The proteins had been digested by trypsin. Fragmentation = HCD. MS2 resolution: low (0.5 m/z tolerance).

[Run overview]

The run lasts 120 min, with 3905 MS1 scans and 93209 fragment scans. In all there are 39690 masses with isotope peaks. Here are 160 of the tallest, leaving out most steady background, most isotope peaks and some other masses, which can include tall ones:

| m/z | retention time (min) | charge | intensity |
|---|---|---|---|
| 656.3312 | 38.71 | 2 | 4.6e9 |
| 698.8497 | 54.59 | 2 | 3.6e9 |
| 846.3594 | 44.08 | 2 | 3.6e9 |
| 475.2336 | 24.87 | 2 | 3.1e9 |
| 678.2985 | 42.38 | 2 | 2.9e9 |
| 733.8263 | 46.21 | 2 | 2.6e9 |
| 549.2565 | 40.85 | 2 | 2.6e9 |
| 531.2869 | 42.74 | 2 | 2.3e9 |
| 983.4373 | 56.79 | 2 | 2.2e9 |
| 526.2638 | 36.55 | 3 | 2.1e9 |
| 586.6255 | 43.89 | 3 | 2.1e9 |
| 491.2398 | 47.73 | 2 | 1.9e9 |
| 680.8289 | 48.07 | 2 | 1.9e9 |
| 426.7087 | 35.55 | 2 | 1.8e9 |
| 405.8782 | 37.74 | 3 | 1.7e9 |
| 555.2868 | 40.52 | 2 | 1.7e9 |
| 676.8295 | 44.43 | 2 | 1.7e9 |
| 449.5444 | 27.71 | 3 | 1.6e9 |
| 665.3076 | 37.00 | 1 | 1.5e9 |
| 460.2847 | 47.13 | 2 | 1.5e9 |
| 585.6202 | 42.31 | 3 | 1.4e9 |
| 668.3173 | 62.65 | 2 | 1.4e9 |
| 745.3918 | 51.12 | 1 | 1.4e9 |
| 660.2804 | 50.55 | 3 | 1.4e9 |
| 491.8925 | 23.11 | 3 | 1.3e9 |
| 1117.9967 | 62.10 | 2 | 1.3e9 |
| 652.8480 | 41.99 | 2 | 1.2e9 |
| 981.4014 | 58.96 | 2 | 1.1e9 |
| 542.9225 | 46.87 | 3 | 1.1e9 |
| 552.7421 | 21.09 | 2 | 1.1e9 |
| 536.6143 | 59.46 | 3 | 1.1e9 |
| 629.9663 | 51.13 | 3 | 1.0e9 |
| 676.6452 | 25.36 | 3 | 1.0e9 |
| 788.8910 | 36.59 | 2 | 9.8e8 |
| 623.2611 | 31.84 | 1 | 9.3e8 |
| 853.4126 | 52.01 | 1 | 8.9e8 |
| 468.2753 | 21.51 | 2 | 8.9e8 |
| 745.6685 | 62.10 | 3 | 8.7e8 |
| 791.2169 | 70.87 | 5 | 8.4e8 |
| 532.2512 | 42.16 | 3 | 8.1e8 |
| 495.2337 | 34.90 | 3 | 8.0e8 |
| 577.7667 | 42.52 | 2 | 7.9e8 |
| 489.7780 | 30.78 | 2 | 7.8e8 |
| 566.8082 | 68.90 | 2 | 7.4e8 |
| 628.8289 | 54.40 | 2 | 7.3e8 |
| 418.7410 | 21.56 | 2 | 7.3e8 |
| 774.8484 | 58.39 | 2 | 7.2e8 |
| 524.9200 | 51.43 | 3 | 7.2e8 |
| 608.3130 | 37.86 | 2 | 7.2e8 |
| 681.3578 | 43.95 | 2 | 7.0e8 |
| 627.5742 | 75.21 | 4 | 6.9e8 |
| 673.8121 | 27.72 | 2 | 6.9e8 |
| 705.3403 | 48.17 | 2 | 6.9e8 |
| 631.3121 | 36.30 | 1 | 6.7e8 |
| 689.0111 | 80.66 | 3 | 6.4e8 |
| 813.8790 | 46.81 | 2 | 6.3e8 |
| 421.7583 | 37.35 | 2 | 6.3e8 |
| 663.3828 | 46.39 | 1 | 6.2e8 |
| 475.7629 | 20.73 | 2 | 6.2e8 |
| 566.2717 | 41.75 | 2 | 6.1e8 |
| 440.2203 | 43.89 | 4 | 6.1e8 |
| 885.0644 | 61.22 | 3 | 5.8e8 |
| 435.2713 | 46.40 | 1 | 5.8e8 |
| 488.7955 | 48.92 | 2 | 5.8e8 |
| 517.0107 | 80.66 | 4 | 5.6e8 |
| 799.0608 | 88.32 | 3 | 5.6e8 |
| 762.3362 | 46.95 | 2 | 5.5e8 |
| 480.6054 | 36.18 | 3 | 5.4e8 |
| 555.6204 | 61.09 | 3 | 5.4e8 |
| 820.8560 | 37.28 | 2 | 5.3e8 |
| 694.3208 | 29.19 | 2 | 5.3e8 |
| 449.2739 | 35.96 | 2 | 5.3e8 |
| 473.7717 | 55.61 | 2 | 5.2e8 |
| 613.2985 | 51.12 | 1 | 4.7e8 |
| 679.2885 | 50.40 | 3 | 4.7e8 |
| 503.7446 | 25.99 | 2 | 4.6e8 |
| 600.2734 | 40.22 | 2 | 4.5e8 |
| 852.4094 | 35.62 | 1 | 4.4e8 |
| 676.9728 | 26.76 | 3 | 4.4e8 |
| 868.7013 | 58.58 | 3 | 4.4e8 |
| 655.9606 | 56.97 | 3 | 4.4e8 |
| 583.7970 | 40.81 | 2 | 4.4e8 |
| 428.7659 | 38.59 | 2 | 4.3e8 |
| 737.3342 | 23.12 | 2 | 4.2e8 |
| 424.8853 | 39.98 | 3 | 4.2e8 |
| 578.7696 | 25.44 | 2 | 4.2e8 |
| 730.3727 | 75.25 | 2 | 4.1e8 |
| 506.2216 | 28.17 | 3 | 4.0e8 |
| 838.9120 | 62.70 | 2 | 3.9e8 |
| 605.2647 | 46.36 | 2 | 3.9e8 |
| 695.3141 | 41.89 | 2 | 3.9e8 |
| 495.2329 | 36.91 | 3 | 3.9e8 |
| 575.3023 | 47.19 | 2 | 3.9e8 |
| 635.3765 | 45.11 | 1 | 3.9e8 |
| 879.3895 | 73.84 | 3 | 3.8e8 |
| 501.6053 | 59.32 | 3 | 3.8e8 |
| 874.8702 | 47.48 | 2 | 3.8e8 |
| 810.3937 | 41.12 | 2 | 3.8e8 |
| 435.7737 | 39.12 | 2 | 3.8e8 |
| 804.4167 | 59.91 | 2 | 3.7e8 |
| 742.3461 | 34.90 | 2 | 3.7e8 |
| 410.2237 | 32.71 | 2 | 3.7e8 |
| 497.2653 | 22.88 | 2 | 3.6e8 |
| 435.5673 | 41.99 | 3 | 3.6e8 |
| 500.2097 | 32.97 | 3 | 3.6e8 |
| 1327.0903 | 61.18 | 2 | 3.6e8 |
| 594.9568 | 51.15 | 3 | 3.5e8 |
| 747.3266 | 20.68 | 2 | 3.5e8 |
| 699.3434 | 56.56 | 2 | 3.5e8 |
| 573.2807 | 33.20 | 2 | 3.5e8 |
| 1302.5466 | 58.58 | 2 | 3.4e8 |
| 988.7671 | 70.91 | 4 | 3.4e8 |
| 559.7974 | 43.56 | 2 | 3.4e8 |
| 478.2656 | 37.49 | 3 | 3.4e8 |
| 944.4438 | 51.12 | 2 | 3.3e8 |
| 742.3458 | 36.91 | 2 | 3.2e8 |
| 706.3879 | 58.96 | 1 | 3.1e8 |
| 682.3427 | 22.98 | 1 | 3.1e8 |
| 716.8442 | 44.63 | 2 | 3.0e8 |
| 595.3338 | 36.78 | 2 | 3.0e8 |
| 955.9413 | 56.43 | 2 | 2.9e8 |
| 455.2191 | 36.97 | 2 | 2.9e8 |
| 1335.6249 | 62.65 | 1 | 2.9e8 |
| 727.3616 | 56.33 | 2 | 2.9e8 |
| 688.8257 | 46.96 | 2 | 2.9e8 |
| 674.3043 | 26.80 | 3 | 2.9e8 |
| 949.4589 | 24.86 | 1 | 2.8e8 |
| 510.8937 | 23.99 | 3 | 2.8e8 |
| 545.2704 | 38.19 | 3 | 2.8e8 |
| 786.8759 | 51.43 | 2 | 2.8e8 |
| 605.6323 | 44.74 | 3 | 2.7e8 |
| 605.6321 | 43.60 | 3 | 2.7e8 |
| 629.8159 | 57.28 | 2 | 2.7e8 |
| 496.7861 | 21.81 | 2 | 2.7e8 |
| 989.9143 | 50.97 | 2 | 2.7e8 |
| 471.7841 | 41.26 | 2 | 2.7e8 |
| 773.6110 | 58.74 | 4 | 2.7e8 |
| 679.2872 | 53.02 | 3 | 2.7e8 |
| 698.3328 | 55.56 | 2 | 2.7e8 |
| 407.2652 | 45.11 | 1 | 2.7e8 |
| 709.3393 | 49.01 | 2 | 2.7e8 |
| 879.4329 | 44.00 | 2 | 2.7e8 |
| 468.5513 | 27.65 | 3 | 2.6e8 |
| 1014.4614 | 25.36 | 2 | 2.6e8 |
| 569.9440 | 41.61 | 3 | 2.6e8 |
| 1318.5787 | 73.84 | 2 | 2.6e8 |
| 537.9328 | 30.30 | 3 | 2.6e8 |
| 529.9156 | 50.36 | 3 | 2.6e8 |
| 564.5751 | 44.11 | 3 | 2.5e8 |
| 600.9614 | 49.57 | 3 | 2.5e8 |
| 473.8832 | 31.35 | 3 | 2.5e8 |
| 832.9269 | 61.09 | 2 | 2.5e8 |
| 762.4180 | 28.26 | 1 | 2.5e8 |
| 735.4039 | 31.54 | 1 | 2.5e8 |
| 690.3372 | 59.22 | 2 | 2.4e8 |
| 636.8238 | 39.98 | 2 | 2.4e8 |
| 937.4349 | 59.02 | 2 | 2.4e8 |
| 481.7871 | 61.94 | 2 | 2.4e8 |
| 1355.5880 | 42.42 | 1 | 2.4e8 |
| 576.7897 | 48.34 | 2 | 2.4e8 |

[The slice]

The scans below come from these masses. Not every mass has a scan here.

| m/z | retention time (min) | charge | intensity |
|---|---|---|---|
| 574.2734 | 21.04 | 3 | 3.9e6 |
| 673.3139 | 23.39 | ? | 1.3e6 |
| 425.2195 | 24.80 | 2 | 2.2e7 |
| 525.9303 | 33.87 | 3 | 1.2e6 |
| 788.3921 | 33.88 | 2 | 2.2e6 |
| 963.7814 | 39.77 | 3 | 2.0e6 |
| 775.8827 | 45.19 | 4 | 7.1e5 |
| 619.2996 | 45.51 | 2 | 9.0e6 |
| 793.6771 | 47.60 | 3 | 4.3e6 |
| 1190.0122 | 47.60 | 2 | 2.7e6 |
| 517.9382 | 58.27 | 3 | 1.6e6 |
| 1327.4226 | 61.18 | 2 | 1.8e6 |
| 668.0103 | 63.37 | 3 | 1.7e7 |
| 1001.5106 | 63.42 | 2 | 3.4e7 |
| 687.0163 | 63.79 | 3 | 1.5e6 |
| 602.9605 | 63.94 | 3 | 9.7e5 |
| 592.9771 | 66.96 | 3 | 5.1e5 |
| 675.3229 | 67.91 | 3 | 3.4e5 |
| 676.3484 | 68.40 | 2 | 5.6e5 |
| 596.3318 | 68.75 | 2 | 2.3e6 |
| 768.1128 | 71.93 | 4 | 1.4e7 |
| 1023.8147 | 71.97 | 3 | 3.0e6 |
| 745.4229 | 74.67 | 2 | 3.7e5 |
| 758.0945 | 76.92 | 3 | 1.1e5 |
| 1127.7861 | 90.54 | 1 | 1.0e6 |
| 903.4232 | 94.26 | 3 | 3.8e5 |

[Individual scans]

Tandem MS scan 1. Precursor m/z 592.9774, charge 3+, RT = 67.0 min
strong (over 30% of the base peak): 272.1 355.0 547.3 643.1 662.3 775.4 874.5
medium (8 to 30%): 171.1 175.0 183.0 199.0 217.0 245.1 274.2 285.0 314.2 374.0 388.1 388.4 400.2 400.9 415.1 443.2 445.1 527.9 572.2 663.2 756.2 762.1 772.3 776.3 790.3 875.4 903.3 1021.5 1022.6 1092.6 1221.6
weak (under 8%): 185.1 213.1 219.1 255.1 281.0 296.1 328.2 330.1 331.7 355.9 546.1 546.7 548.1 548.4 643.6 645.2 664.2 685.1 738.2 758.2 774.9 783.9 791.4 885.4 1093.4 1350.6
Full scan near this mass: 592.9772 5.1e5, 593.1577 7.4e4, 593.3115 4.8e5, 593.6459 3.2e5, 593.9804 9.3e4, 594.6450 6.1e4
Peptide: LPTDEEAFVIDFKPR (high, 99%)
What each peak is: y1 = 175.0, a2 = 183.0, y2-NH3 = 255.1, y2 = 272.1, y4++ = 274.2, y5++ = 331.7, y6++ = 388.1, y3 = 400.2, b8-H2O++ = 443.2, y9++ = 546.7, y4 = 547.3, y4 13C = 548.1, y5-NH3 = 645.2, y5 = 662.3, y5 13C = 663.2, b7-H2O = 738.2, b7 = 756.2, y13-H2O++ = 774.9, y6 = 775.4, y6 13C = 776.3, y13++ = 783.9, y7 = 874.5, y7 13C = 875.4, b8-H2O = 885.4, b8 = 903.3, y8 = 1021.5, y8 13C = 1022.6, y9 = 1092.6, y9 13C = 1093.4, y10 = 1221.6, y11 = 1350.6

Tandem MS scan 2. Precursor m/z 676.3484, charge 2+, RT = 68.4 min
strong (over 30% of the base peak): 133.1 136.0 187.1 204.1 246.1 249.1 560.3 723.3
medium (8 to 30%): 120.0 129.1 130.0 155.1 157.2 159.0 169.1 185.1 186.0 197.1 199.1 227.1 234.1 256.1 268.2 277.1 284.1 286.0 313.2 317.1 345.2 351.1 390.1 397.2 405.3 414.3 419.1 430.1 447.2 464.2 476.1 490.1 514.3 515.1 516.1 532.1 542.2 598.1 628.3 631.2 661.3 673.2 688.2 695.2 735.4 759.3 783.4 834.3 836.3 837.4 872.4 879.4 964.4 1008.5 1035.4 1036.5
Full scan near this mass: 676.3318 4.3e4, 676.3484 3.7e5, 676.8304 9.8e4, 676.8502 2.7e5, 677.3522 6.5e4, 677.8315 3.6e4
Peptide: YLGPEYLQAIAN (high, 99%)
What each peak is: y1 = 133.1, y2 = 204.1, a2 = 249.1, b2 = 277.1, b5 = 560.3, b6 = 723.3, b7 = 836.3, b8 = 964.4

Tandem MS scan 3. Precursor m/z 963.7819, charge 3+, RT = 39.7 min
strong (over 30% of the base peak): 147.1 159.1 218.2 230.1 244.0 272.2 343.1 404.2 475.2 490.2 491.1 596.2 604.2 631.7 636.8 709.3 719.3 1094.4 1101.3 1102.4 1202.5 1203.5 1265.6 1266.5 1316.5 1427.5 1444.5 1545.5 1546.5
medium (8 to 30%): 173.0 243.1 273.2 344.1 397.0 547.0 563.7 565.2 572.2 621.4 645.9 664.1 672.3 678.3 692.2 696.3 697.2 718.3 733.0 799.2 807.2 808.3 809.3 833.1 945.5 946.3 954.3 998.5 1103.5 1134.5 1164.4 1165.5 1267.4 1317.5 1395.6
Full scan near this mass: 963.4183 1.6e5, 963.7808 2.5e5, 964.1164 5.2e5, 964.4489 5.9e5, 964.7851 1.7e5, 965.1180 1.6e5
Peptide: no peptide assigned

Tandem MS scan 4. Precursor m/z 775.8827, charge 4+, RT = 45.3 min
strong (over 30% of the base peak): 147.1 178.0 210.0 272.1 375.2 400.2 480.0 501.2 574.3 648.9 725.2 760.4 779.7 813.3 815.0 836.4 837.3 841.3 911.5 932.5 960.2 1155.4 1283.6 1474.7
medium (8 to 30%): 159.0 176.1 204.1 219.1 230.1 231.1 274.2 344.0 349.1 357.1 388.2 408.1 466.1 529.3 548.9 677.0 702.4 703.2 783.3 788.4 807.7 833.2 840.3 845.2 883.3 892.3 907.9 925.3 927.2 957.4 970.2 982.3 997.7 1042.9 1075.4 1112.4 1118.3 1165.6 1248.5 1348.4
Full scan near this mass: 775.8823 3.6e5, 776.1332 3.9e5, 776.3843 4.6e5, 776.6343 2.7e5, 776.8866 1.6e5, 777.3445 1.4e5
Peptide: GDVAFVKHQTVTQNTNGNNDEAWAKDLK (fairly high, 90%)
What each peak is: y1 = 147.1, W immonium = 159.0, b3 = 272.1, y3-H2O = 357.1, y3 = 375.2, y5 = 574.3, y6 = 760.4, y14++ = 788.4, y15++ = 845.2, y17++ = 960.2, b9 = 982.3, y9 = 1075.4, b11-NH3 = 1165.6, b12 = 1283.6, y13 = 1474.7

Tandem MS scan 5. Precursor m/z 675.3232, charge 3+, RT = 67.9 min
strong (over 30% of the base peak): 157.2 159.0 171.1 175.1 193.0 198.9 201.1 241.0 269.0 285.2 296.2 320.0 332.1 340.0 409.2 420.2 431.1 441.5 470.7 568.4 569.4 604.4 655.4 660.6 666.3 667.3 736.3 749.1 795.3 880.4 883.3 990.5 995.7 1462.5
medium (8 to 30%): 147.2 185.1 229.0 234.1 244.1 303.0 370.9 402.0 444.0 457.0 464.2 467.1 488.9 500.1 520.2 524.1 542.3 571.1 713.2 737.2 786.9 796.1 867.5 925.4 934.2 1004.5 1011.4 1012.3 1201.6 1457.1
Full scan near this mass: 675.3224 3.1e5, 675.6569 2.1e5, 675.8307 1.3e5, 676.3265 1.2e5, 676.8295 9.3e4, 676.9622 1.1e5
Peptide: SAHIPC[Carbamidomethyl]FSLSEEVFTGSR (fairly high, 90%)
What each peak is: y1-H2O = 157.2, b2 = 159.0, y1 = 175.1, y2-H2O = 244.1, b3 = 296.2, b4 = 409.2, y4 = 420.2, y6 = 666.3, y7 = 795.3, y7 13C = 796.1, b17++ = 925.4, y9 = 1011.4, a11 = 1201.6

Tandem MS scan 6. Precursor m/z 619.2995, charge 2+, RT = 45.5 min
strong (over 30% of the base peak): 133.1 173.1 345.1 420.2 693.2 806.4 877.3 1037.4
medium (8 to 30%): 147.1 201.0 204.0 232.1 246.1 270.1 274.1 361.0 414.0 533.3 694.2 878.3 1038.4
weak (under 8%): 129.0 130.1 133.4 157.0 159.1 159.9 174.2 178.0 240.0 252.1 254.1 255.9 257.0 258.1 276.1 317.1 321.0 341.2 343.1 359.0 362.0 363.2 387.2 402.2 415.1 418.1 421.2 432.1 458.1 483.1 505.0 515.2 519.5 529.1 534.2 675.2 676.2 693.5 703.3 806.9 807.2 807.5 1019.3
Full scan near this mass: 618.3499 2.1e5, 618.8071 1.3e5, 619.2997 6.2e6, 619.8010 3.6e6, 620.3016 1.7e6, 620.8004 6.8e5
Peptide: SLC[Carbamidomethyl]ALC[Carbamidomethyl]IGSEK (high, 99%)
What each peak is: y1-H2O = 129.0, y1-NH3 = 130.1, y1 = 147.1, a2 = 173.1, b2 = 201.0, y2 = 276.1, b3-H2O = 343.1, y3-H2O = 345.1, b3 = 361.0, y3 = 363.2, y4-H2O = 402.2, b4-H2O = 414.0, y4 = 420.2, y4 13C = 421.2, b4 = 432.1, y5-H2O = 515.2, y5 = 533.3, y5 13C = 534.2, y6-H2O = 675.2, y6-NH3 = 676.2, y6 = 693.2, y7 = 806.4, y8 = 877.3, y8 13C = 878.3, y9 = 1037.4, y9 13C = 1038.4

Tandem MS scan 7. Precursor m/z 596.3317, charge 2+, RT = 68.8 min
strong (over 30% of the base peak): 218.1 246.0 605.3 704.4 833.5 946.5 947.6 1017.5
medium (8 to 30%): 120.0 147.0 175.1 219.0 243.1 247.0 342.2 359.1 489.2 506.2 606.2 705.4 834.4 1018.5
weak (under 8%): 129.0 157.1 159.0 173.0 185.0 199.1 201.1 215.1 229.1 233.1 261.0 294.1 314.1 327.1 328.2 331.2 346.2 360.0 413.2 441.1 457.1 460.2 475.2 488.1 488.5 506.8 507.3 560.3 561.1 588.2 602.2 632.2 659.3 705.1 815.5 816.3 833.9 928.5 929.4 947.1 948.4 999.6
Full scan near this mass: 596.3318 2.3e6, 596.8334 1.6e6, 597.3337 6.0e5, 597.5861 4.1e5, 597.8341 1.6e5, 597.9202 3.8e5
Peptide: [Carbamyl]-MALEVVFLAR (fairly high, 90%)
What each peak is: F immonium = 120.0, a1 = 147.0, y1-H2O = 157.1, y1 or b1 = 175.1, a2 = 218.1, b2 or y2 = 246.0, a3 = 331.2, y3-NH3 = 342.2, b3 or y3 = 359.1, a4 = 460.2, b4 = 488.1, y4-NH3 = 489.2, y4 = 506.2, y5 = 605.3, y5 13C = 606.2, y6 = 704.4, y7 = 833.5, y8 or b8 = 946.5, y9 = 1017.5, y9 13C = 1018.5

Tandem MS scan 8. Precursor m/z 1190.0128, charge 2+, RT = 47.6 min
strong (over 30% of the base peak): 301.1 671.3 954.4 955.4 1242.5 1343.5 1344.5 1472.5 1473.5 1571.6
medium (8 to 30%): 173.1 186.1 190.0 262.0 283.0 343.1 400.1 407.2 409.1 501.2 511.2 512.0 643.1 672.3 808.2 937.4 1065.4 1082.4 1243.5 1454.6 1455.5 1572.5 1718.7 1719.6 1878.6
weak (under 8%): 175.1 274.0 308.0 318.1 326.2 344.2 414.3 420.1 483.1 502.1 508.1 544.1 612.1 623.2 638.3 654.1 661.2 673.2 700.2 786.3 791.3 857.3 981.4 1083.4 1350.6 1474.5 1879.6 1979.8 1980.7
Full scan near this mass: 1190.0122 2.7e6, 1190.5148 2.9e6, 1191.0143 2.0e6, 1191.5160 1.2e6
Peptide: DGQVTC[Carbamidomethyl]FVETC[Carbamidomethyl]QPADC[Carbamidomethyl]PAPAR (high, 99%)
What each peak is: b2 = 173.1, y1 = 175.1, b3-H2O = 283.0, b3 = 301.1, y3-NH3 = 326.2, y3 = 343.1, b4 = 400.1, y4 = 414.3, b5-H2O = 483.1, b5 = 501.2, y5 = 511.2, b6-H2O = 643.1, y6-NH3 = 654.1, b6 = 661.2, y6 = 671.3, y7 = 786.3, b7-NH3 = 791.3, b7 = 808.2, y8 = 857.3, y9-NH3 = 937.4, y9 = 954.4, y9 13C = 955.4, y17-H2O++ = 981.4, y10-NH3 = 1065.4, y10 = 1082.4, y10 13C = 1083.4, y11 = 1242.5, y11 13C = 1243.5, y12 = 1343.5, y12 13C = 1344.5, y13-H2O = 1454.6, y13-H2O 13C = 1455.5, y13 = 1472.5, y13 13C = 1473.5, y14 = 1571.6, y14 13C = 1572.5, y15 = 1718.7, y15 13C = 1719.6, y16 = 1878.6, y16 13C = 1879.6, y17 = 1979.8, y17 13C = 1980.7

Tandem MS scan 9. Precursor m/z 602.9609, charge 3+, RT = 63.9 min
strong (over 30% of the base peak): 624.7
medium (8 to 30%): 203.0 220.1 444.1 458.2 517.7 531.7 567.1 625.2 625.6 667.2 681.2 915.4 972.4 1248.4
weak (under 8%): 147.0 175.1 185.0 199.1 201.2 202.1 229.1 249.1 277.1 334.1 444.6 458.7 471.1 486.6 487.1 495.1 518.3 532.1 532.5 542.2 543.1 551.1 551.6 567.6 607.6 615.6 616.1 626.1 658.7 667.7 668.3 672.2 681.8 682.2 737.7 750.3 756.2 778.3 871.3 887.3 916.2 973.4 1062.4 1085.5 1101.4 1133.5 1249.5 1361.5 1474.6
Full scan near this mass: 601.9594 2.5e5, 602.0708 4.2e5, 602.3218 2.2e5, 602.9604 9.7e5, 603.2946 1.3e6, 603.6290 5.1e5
Peptide: FETDREHFADLLLSN (high, 99%)
What each peak is: y2-H2O = 202.1, y2-NH3 = 203.0, y2 = 220.1, a2 = 249.1, b2 = 277.1, b7++ = 458.2, b8++ = 531.7, b9++ = 567.1, b10-H2O++ = 615.6, b10++ = 624.7, b11++ = 681.2, a6 = 750.3, b6 = 778.3, b7 = 915.4, b7 13C = 916.2, b9 = 1133.5, b10 = 1248.4, b10 13C = 1249.5, b11 = 1361.5, b12 = 1474.6

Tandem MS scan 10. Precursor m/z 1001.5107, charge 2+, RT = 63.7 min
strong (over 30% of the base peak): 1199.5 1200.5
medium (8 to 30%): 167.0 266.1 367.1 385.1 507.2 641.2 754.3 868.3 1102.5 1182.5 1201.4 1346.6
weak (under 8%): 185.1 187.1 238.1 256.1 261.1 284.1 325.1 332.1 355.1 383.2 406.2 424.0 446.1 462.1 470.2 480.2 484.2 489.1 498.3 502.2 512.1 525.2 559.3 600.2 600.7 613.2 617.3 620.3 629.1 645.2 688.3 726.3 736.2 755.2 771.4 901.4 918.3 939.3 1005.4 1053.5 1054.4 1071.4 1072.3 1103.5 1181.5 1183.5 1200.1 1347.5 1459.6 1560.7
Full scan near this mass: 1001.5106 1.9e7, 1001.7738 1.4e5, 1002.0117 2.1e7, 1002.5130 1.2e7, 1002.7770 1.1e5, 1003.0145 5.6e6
Peptide: SAPSVTLFPPSTEELNANK (high, 99%)
What each peak is: b3-H2O = 238.1, b3 = 256.1, y2 = 261.1, b4-H2O = 325.1, y3 = 332.1, y4 = 446.1, b6-H2O = 525.2, y5 = 559.3, y6 = 688.3, y8-NH3 = 901.4, y9 = 1005.4, y10 = 1102.5, y10 13C = 1103.5, y11-H2O = 1181.5, y11-NH3 = 1182.5, y11-NH3 13C = 1183.5, y11 = 1199.5, y12 = 1346.6, y12 13C = 1347.5, y13 = 1459.6, y14 = 1560.7

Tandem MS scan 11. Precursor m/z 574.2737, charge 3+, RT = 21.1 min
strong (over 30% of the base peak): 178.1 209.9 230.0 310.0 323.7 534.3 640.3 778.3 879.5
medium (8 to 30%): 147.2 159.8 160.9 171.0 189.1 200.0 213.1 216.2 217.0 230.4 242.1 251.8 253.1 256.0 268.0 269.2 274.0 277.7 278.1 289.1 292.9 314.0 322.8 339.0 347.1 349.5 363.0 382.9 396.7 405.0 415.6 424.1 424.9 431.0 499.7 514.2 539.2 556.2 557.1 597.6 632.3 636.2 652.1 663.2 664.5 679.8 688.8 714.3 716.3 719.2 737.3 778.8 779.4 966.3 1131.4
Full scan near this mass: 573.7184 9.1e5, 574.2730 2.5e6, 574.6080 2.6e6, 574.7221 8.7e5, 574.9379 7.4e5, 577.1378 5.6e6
Peptide: ESKPPDTSTDEC[Carbamidomethyl]KVK (high, 99%)
What each peak is: y1 = 147.2, a2 = 189.1, b2 = 217.0, b4-H2O = 424.1, y4 = 534.3, b5 = 539.2, b6-H2O = 636.2, y11++ = 640.3, y5 = 663.2, y12++ = 688.8, b7-H2O = 737.3, y6 = 778.3, y7 = 879.5, y8 = 966.3

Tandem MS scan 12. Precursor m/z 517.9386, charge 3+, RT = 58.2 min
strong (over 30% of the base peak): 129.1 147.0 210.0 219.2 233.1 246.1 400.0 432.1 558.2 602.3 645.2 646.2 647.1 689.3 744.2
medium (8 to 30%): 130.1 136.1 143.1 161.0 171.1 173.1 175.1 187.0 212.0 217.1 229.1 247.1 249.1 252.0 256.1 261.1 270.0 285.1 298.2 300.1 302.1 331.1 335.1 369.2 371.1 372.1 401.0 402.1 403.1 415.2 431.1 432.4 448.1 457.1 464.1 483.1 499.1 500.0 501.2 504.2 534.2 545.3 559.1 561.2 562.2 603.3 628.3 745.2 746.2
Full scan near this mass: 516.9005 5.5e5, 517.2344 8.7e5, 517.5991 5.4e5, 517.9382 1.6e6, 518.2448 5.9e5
Peptide: VFTSEADLSGITGVR (high, 99%)
What each peak is: y1 = 175.1, a2 = 219.2, b2-H2O = 229.1, y2-H2O = 256.1, y3 = 331.1, y4-NH3 = 415.2, y4 or b8++ = 432.1, b10++ = 504.2, y5 = 545.3, y6 = 602.3, y6 13C = 603.3, y7 or b14++ = 689.3

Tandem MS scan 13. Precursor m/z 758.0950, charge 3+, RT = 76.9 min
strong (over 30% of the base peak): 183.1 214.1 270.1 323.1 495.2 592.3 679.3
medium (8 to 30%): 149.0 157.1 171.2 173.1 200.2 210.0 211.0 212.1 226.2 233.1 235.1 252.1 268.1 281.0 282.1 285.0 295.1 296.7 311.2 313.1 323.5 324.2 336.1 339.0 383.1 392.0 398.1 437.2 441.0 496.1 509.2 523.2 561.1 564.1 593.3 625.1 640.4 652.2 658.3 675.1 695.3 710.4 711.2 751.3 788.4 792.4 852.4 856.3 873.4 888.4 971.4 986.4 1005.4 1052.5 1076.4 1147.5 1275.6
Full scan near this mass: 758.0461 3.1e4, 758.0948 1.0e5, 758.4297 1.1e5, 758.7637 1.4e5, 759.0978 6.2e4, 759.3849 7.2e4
Peptide: VVNPTQAYLPLGVQLSPPKPGP (high, 99%)
What each peak is: y2 = 173.1, y3 = 270.1, a3 = 285.0, b3-H2O = 295.1, y6++ = 296.7, b3 = 313.1, y4 = 398.1, y5 = 495.2, y5 13C = 496.1, y6 = 592.3, y6 13C = 593.3, y7 = 679.3, b7 = 710.4, b15-H2O++ = 788.4, y8 = 792.4, b8-NH3 = 856.3, b8 = 873.4, b9 = 986.4

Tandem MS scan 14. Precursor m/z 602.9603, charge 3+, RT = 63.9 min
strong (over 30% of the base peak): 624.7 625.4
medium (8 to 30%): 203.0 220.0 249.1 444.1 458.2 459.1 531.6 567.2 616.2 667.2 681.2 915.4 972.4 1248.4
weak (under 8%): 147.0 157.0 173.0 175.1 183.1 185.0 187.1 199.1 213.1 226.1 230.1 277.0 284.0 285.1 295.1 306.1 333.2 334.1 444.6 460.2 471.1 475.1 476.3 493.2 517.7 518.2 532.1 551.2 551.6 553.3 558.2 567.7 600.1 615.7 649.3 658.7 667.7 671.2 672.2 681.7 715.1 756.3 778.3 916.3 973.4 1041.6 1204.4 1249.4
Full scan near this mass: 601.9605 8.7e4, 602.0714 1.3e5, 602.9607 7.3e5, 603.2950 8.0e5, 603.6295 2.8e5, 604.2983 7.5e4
Same precursor as scan 9 and at about the same time. Recurring here: scan 9's b7, b7++, b8++, b9++, b10, b10++, b11++ and y2.
Peptide: FETDREHFADLLLSN (high, 99%)
What each peak is: y2-NH3 = 203.0, y2 = 220.0, a2 = 249.1, b2 = 277.0, y3 = 333.2, b7++ = 458.2, b4-H2O = 475.1, b4 = 493.2, b8++ = 531.6, b9++ = 567.2, b10-NH3++ or b10-H2O++ = 616.2, b10++ = 624.7, b11++ = 681.2, b6 = 778.3, b7 = 915.4, b7 13C = 916.3, b10 = 1248.4, b10 13C = 1249.4

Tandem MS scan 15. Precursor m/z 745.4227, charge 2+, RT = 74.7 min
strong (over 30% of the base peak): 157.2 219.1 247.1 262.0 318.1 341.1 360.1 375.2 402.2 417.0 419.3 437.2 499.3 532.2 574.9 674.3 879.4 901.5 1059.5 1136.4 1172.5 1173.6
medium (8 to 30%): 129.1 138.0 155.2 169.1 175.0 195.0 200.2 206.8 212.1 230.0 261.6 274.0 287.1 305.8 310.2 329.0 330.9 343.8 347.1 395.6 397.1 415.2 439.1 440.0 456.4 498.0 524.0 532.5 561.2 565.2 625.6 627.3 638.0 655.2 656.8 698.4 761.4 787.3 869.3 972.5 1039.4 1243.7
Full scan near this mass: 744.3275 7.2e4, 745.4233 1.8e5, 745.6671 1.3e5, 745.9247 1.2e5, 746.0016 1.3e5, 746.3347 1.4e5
Peptide: VFALSANLIAIDSR (high, 99%)
What each peak is: y1 = 175.0, a2 = 219.1, b2 = 247.1, y2 = 262.0, b3 = 318.1, y3-NH3 = 360.1, y5 = 561.2, y6 = 674.3, y7 = 787.3, y8 = 901.5, y9 = 972.5, y10 = 1059.5, y11 = 1172.5, y12 = 1243.7

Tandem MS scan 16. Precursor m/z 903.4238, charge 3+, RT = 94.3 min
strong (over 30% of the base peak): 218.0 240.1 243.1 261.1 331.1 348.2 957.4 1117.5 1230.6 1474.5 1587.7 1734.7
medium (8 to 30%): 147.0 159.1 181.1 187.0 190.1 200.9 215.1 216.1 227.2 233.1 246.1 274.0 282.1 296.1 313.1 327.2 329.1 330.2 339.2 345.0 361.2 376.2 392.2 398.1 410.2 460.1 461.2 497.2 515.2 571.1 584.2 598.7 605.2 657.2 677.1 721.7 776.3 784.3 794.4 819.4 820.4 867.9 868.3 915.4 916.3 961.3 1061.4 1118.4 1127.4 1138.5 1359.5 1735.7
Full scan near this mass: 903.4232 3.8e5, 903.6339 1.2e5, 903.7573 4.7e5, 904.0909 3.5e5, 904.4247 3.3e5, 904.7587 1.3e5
Peptide: GC[Carbamidomethyl]LESQLSVFLDEIC[Carbamidomethyl]HETELSNK (high, 99%)
What each peak is: y1 = 147.0, a2 = 190.1, b2 = 218.0, y2-H2O = 243.1, y2 = 261.1, b5++ = 274.0, b3-H2O = 313.1, b3 = 331.1, y3 = 348.2, b4 = 460.1, y4 = 461.2, b6-H2O = 657.2, y18+++ = 721.7, y13++ = 794.4, y7 = 820.4, y14++ = 867.9, y8 = 957.4, y16++ = 961.3, y9 = 1117.5, y9 13C = 1118.4, y10 = 1230.6, y11 = 1359.5, y12 = 1474.5, y13 = 1587.7, y14 = 1734.7, y14 13C = 1735.7

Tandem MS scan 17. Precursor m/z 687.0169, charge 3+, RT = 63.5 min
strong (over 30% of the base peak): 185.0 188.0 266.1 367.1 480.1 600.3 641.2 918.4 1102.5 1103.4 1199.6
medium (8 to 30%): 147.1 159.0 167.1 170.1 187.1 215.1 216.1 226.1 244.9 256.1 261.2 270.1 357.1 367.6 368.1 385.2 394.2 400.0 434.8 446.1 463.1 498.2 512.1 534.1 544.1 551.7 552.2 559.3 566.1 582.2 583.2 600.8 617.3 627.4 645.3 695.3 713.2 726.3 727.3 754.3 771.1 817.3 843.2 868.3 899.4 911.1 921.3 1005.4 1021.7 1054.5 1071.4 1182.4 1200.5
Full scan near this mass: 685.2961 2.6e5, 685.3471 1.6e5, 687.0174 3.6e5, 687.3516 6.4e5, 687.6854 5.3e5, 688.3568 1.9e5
Against scan 10, the neutral mass is about 57.02 Da heavier. The peaks in common include that scan's y2, y4, y5, y9, y10 and y11.
Peptide: [Carbamidomethyl]-SAPSVTLFPPSTEELNANK (medium, 65%); other (very low, 35%)
What each peak is: y1 = 147.1, a2 = 188.0, b2 = 216.1, y2 = 261.2, y4 = 446.1, y10++ = 552.2, y5 = 559.3, y11++ = 600.8, b7-H2O = 695.3, b7 = 713.2, y7 = 817.3, y8 = 918.4, y9 = 1005.4, b10 = 1054.5, y10 = 1102.5, y10 13C = 1103.4, y11 = 1199.6, y11 13C = 1200.5

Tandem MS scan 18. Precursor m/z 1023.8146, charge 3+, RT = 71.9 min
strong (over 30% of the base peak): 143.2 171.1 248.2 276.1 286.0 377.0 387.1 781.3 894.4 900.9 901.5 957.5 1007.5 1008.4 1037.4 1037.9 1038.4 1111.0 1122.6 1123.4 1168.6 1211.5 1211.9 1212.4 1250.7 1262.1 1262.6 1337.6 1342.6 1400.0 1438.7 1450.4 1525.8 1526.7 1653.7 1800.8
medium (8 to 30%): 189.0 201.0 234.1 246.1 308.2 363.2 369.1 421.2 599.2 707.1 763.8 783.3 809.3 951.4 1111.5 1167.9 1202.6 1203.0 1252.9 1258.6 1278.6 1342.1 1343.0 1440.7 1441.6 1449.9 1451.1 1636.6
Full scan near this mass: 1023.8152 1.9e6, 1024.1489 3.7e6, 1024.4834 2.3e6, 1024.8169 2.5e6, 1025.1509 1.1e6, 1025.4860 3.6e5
Peptide: AVTDC[Carbamidomethyl]TSNFC[Carbamidomethyl]LFQSTSKDLLFRDDTK (high, 99%)
What each peak is: a2 = 143.2, b2 = 171.1, y2 = 248.2, y3 = 363.2, b4-H2O = 369.1, b4 = 387.1, b13-H2O++ or y13++ = 763.8, y6 = 781.3, y7 = 894.4, y15++ = 900.9, y16++ = 957.5, y8 = 1007.5, y8 13C = 1008.4, y17++ = 1037.4, y18++ = 1111.0, y9 = 1122.6, y9 13C = 1123.4, y19++ = 1168.6, y20-H2O++ = 1202.6, y20++ = 1211.5, y10 = 1250.7, y21++ = 1262.1, y11 = 1337.6, y22++ = 1342.6, y23++ = 1400.0, y12 = 1438.7, y24-NH3++ or y24-H2O++ = 1441.6, y24++ = 1450.4, y13 = 1525.8, y13 13C = 1526.7, y14 = 1653.7, y15 = 1800.8

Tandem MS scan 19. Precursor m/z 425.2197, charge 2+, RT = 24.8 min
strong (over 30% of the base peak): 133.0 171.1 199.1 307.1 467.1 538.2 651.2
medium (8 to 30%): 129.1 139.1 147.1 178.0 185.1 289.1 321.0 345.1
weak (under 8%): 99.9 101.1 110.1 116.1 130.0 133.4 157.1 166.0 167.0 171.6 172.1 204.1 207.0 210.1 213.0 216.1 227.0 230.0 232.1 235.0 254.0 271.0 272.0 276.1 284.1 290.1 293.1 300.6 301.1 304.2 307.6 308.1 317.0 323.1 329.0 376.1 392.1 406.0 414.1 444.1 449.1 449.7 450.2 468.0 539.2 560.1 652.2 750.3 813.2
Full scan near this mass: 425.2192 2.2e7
Peptide: VVLAC[Carbamidomethyl]C[Carbamidomethyl]K (high, 99%)
What each peak is: y1-H2O = 129.1, y1 = 147.1, a2 = 171.1, b2 = 199.1, y2-H2O = 289.1, y2 = 307.1, y3-H2O = 449.1, y3-NH3 = 450.2, y3 = 467.1, y3 13C = 468.0, y4 = 538.2, y4 13C = 539.2, y5 = 651.2, y5 13C = 652.2, y6 = 750.3

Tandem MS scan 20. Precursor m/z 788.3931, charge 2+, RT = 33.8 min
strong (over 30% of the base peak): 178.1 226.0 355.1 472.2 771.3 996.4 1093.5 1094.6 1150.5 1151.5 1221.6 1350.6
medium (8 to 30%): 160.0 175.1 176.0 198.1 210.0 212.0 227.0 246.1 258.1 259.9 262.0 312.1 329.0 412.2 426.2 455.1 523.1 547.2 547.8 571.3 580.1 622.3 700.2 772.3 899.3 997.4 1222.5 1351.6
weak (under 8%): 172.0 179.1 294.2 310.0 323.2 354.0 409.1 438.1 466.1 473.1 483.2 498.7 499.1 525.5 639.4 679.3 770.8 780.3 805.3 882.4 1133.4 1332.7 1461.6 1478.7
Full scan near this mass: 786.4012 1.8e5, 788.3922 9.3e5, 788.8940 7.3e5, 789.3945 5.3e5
Peptide: PQEAGPPQAEVPEAR (high, 99%)
What each peak is: y1 = 175.1, a2 = 198.1, b2 = 226.0, y2 = 246.1, b3 = 355.1, b4-NH3 = 409.1, b4 = 426.2, a5 or y4-NH3 = 455.1, b5-NH3 = 466.1, y4 = 472.2, y4 13C = 473.1, b5 = 483.2, y9++ = 498.7, y10++ = 547.2, y5 = 571.3, b6 = 580.1, y6 = 700.2, y7 = 771.3, y7 13C = 772.3, b8 = 805.3, y8-NH3 = 882.4, y8 = 899.3, y9 = 996.4, y9 13C = 997.4, y10 = 1093.5, y10 13C = 1094.6, y11 = 1150.5, y11 13C = 1151.5, y12 = 1221.6, y12 13C = 1222.5, y13-H2O = 1332.7, y13 = 1350.6, y13 13C = 1351.6, y14-NH3 = 1461.6, y14 = 1478.7

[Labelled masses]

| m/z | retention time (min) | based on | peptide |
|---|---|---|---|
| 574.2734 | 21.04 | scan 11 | ESKPPDTSTDEC[Carbamidomethyl]KVK |
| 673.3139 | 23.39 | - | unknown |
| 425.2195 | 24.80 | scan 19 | VVLAC[Carbamidomethyl]C[Carbamidomethyl]K |
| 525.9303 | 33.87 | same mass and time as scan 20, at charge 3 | PQEAGPPQAEVPEAR |
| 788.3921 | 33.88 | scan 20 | PQEAGPPQAEVPEAR |
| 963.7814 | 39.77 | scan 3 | unknown |
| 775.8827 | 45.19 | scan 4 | GDVAFVKHQTVTQNTNGNNDEAWAKDLK |
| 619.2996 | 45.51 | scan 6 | SLC[Carbamidomethyl]ALC[Carbamidomethyl]IGSEK |
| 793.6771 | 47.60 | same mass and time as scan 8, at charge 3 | DGQVTC[Carbamidomethyl]FVETC[Carbamidomethyl]QPADC[Carbamidomethyl]PAPAR |
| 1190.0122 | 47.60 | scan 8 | DGQVTC[Carbamidomethyl]FVETC[Carbamidomethyl]QPADC[Carbamidomethyl]PAPAR |
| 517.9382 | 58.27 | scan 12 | VFTSEADLSGITGVR |
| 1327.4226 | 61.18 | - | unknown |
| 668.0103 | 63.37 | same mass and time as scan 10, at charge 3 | SAPSVTLFPPSTEELNANK |
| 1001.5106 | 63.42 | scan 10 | SAPSVTLFPPSTEELNANK |
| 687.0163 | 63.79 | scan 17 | [Carbamidomethyl]-SAPSVTLFPPSTEELNANK (uncertain) |
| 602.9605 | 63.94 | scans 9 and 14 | FETDREHFADLLLSN |
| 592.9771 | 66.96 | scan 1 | LPTDEEAFVIDFKPR |
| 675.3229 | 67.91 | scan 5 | SAHIPC[Carbamidomethyl]FSLSEEVFTGSR |
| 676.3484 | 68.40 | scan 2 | YLGPEYLQAIAN |
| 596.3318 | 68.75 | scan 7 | [Carbamyl]-MALEVVFLAR |
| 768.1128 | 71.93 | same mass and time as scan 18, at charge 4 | AVTDC[Carbamidomethyl]TSNFC[Carbamidomethyl]LFQSTSKDLLFRDDTK |
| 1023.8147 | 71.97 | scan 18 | AVTDC[Carbamidomethyl]TSNFC[Carbamidomethyl]LFQSTSKDLLFRDDTK |
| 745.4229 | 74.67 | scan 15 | VFALSANLIAIDSR |
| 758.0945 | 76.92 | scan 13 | VVNPTQAYLPLGVQLSPPKPGP |
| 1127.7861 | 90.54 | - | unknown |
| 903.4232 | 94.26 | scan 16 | GC[Carbamidomethyl]LESQLSVFLDEIC[Carbamidomethyl]HETELSNK |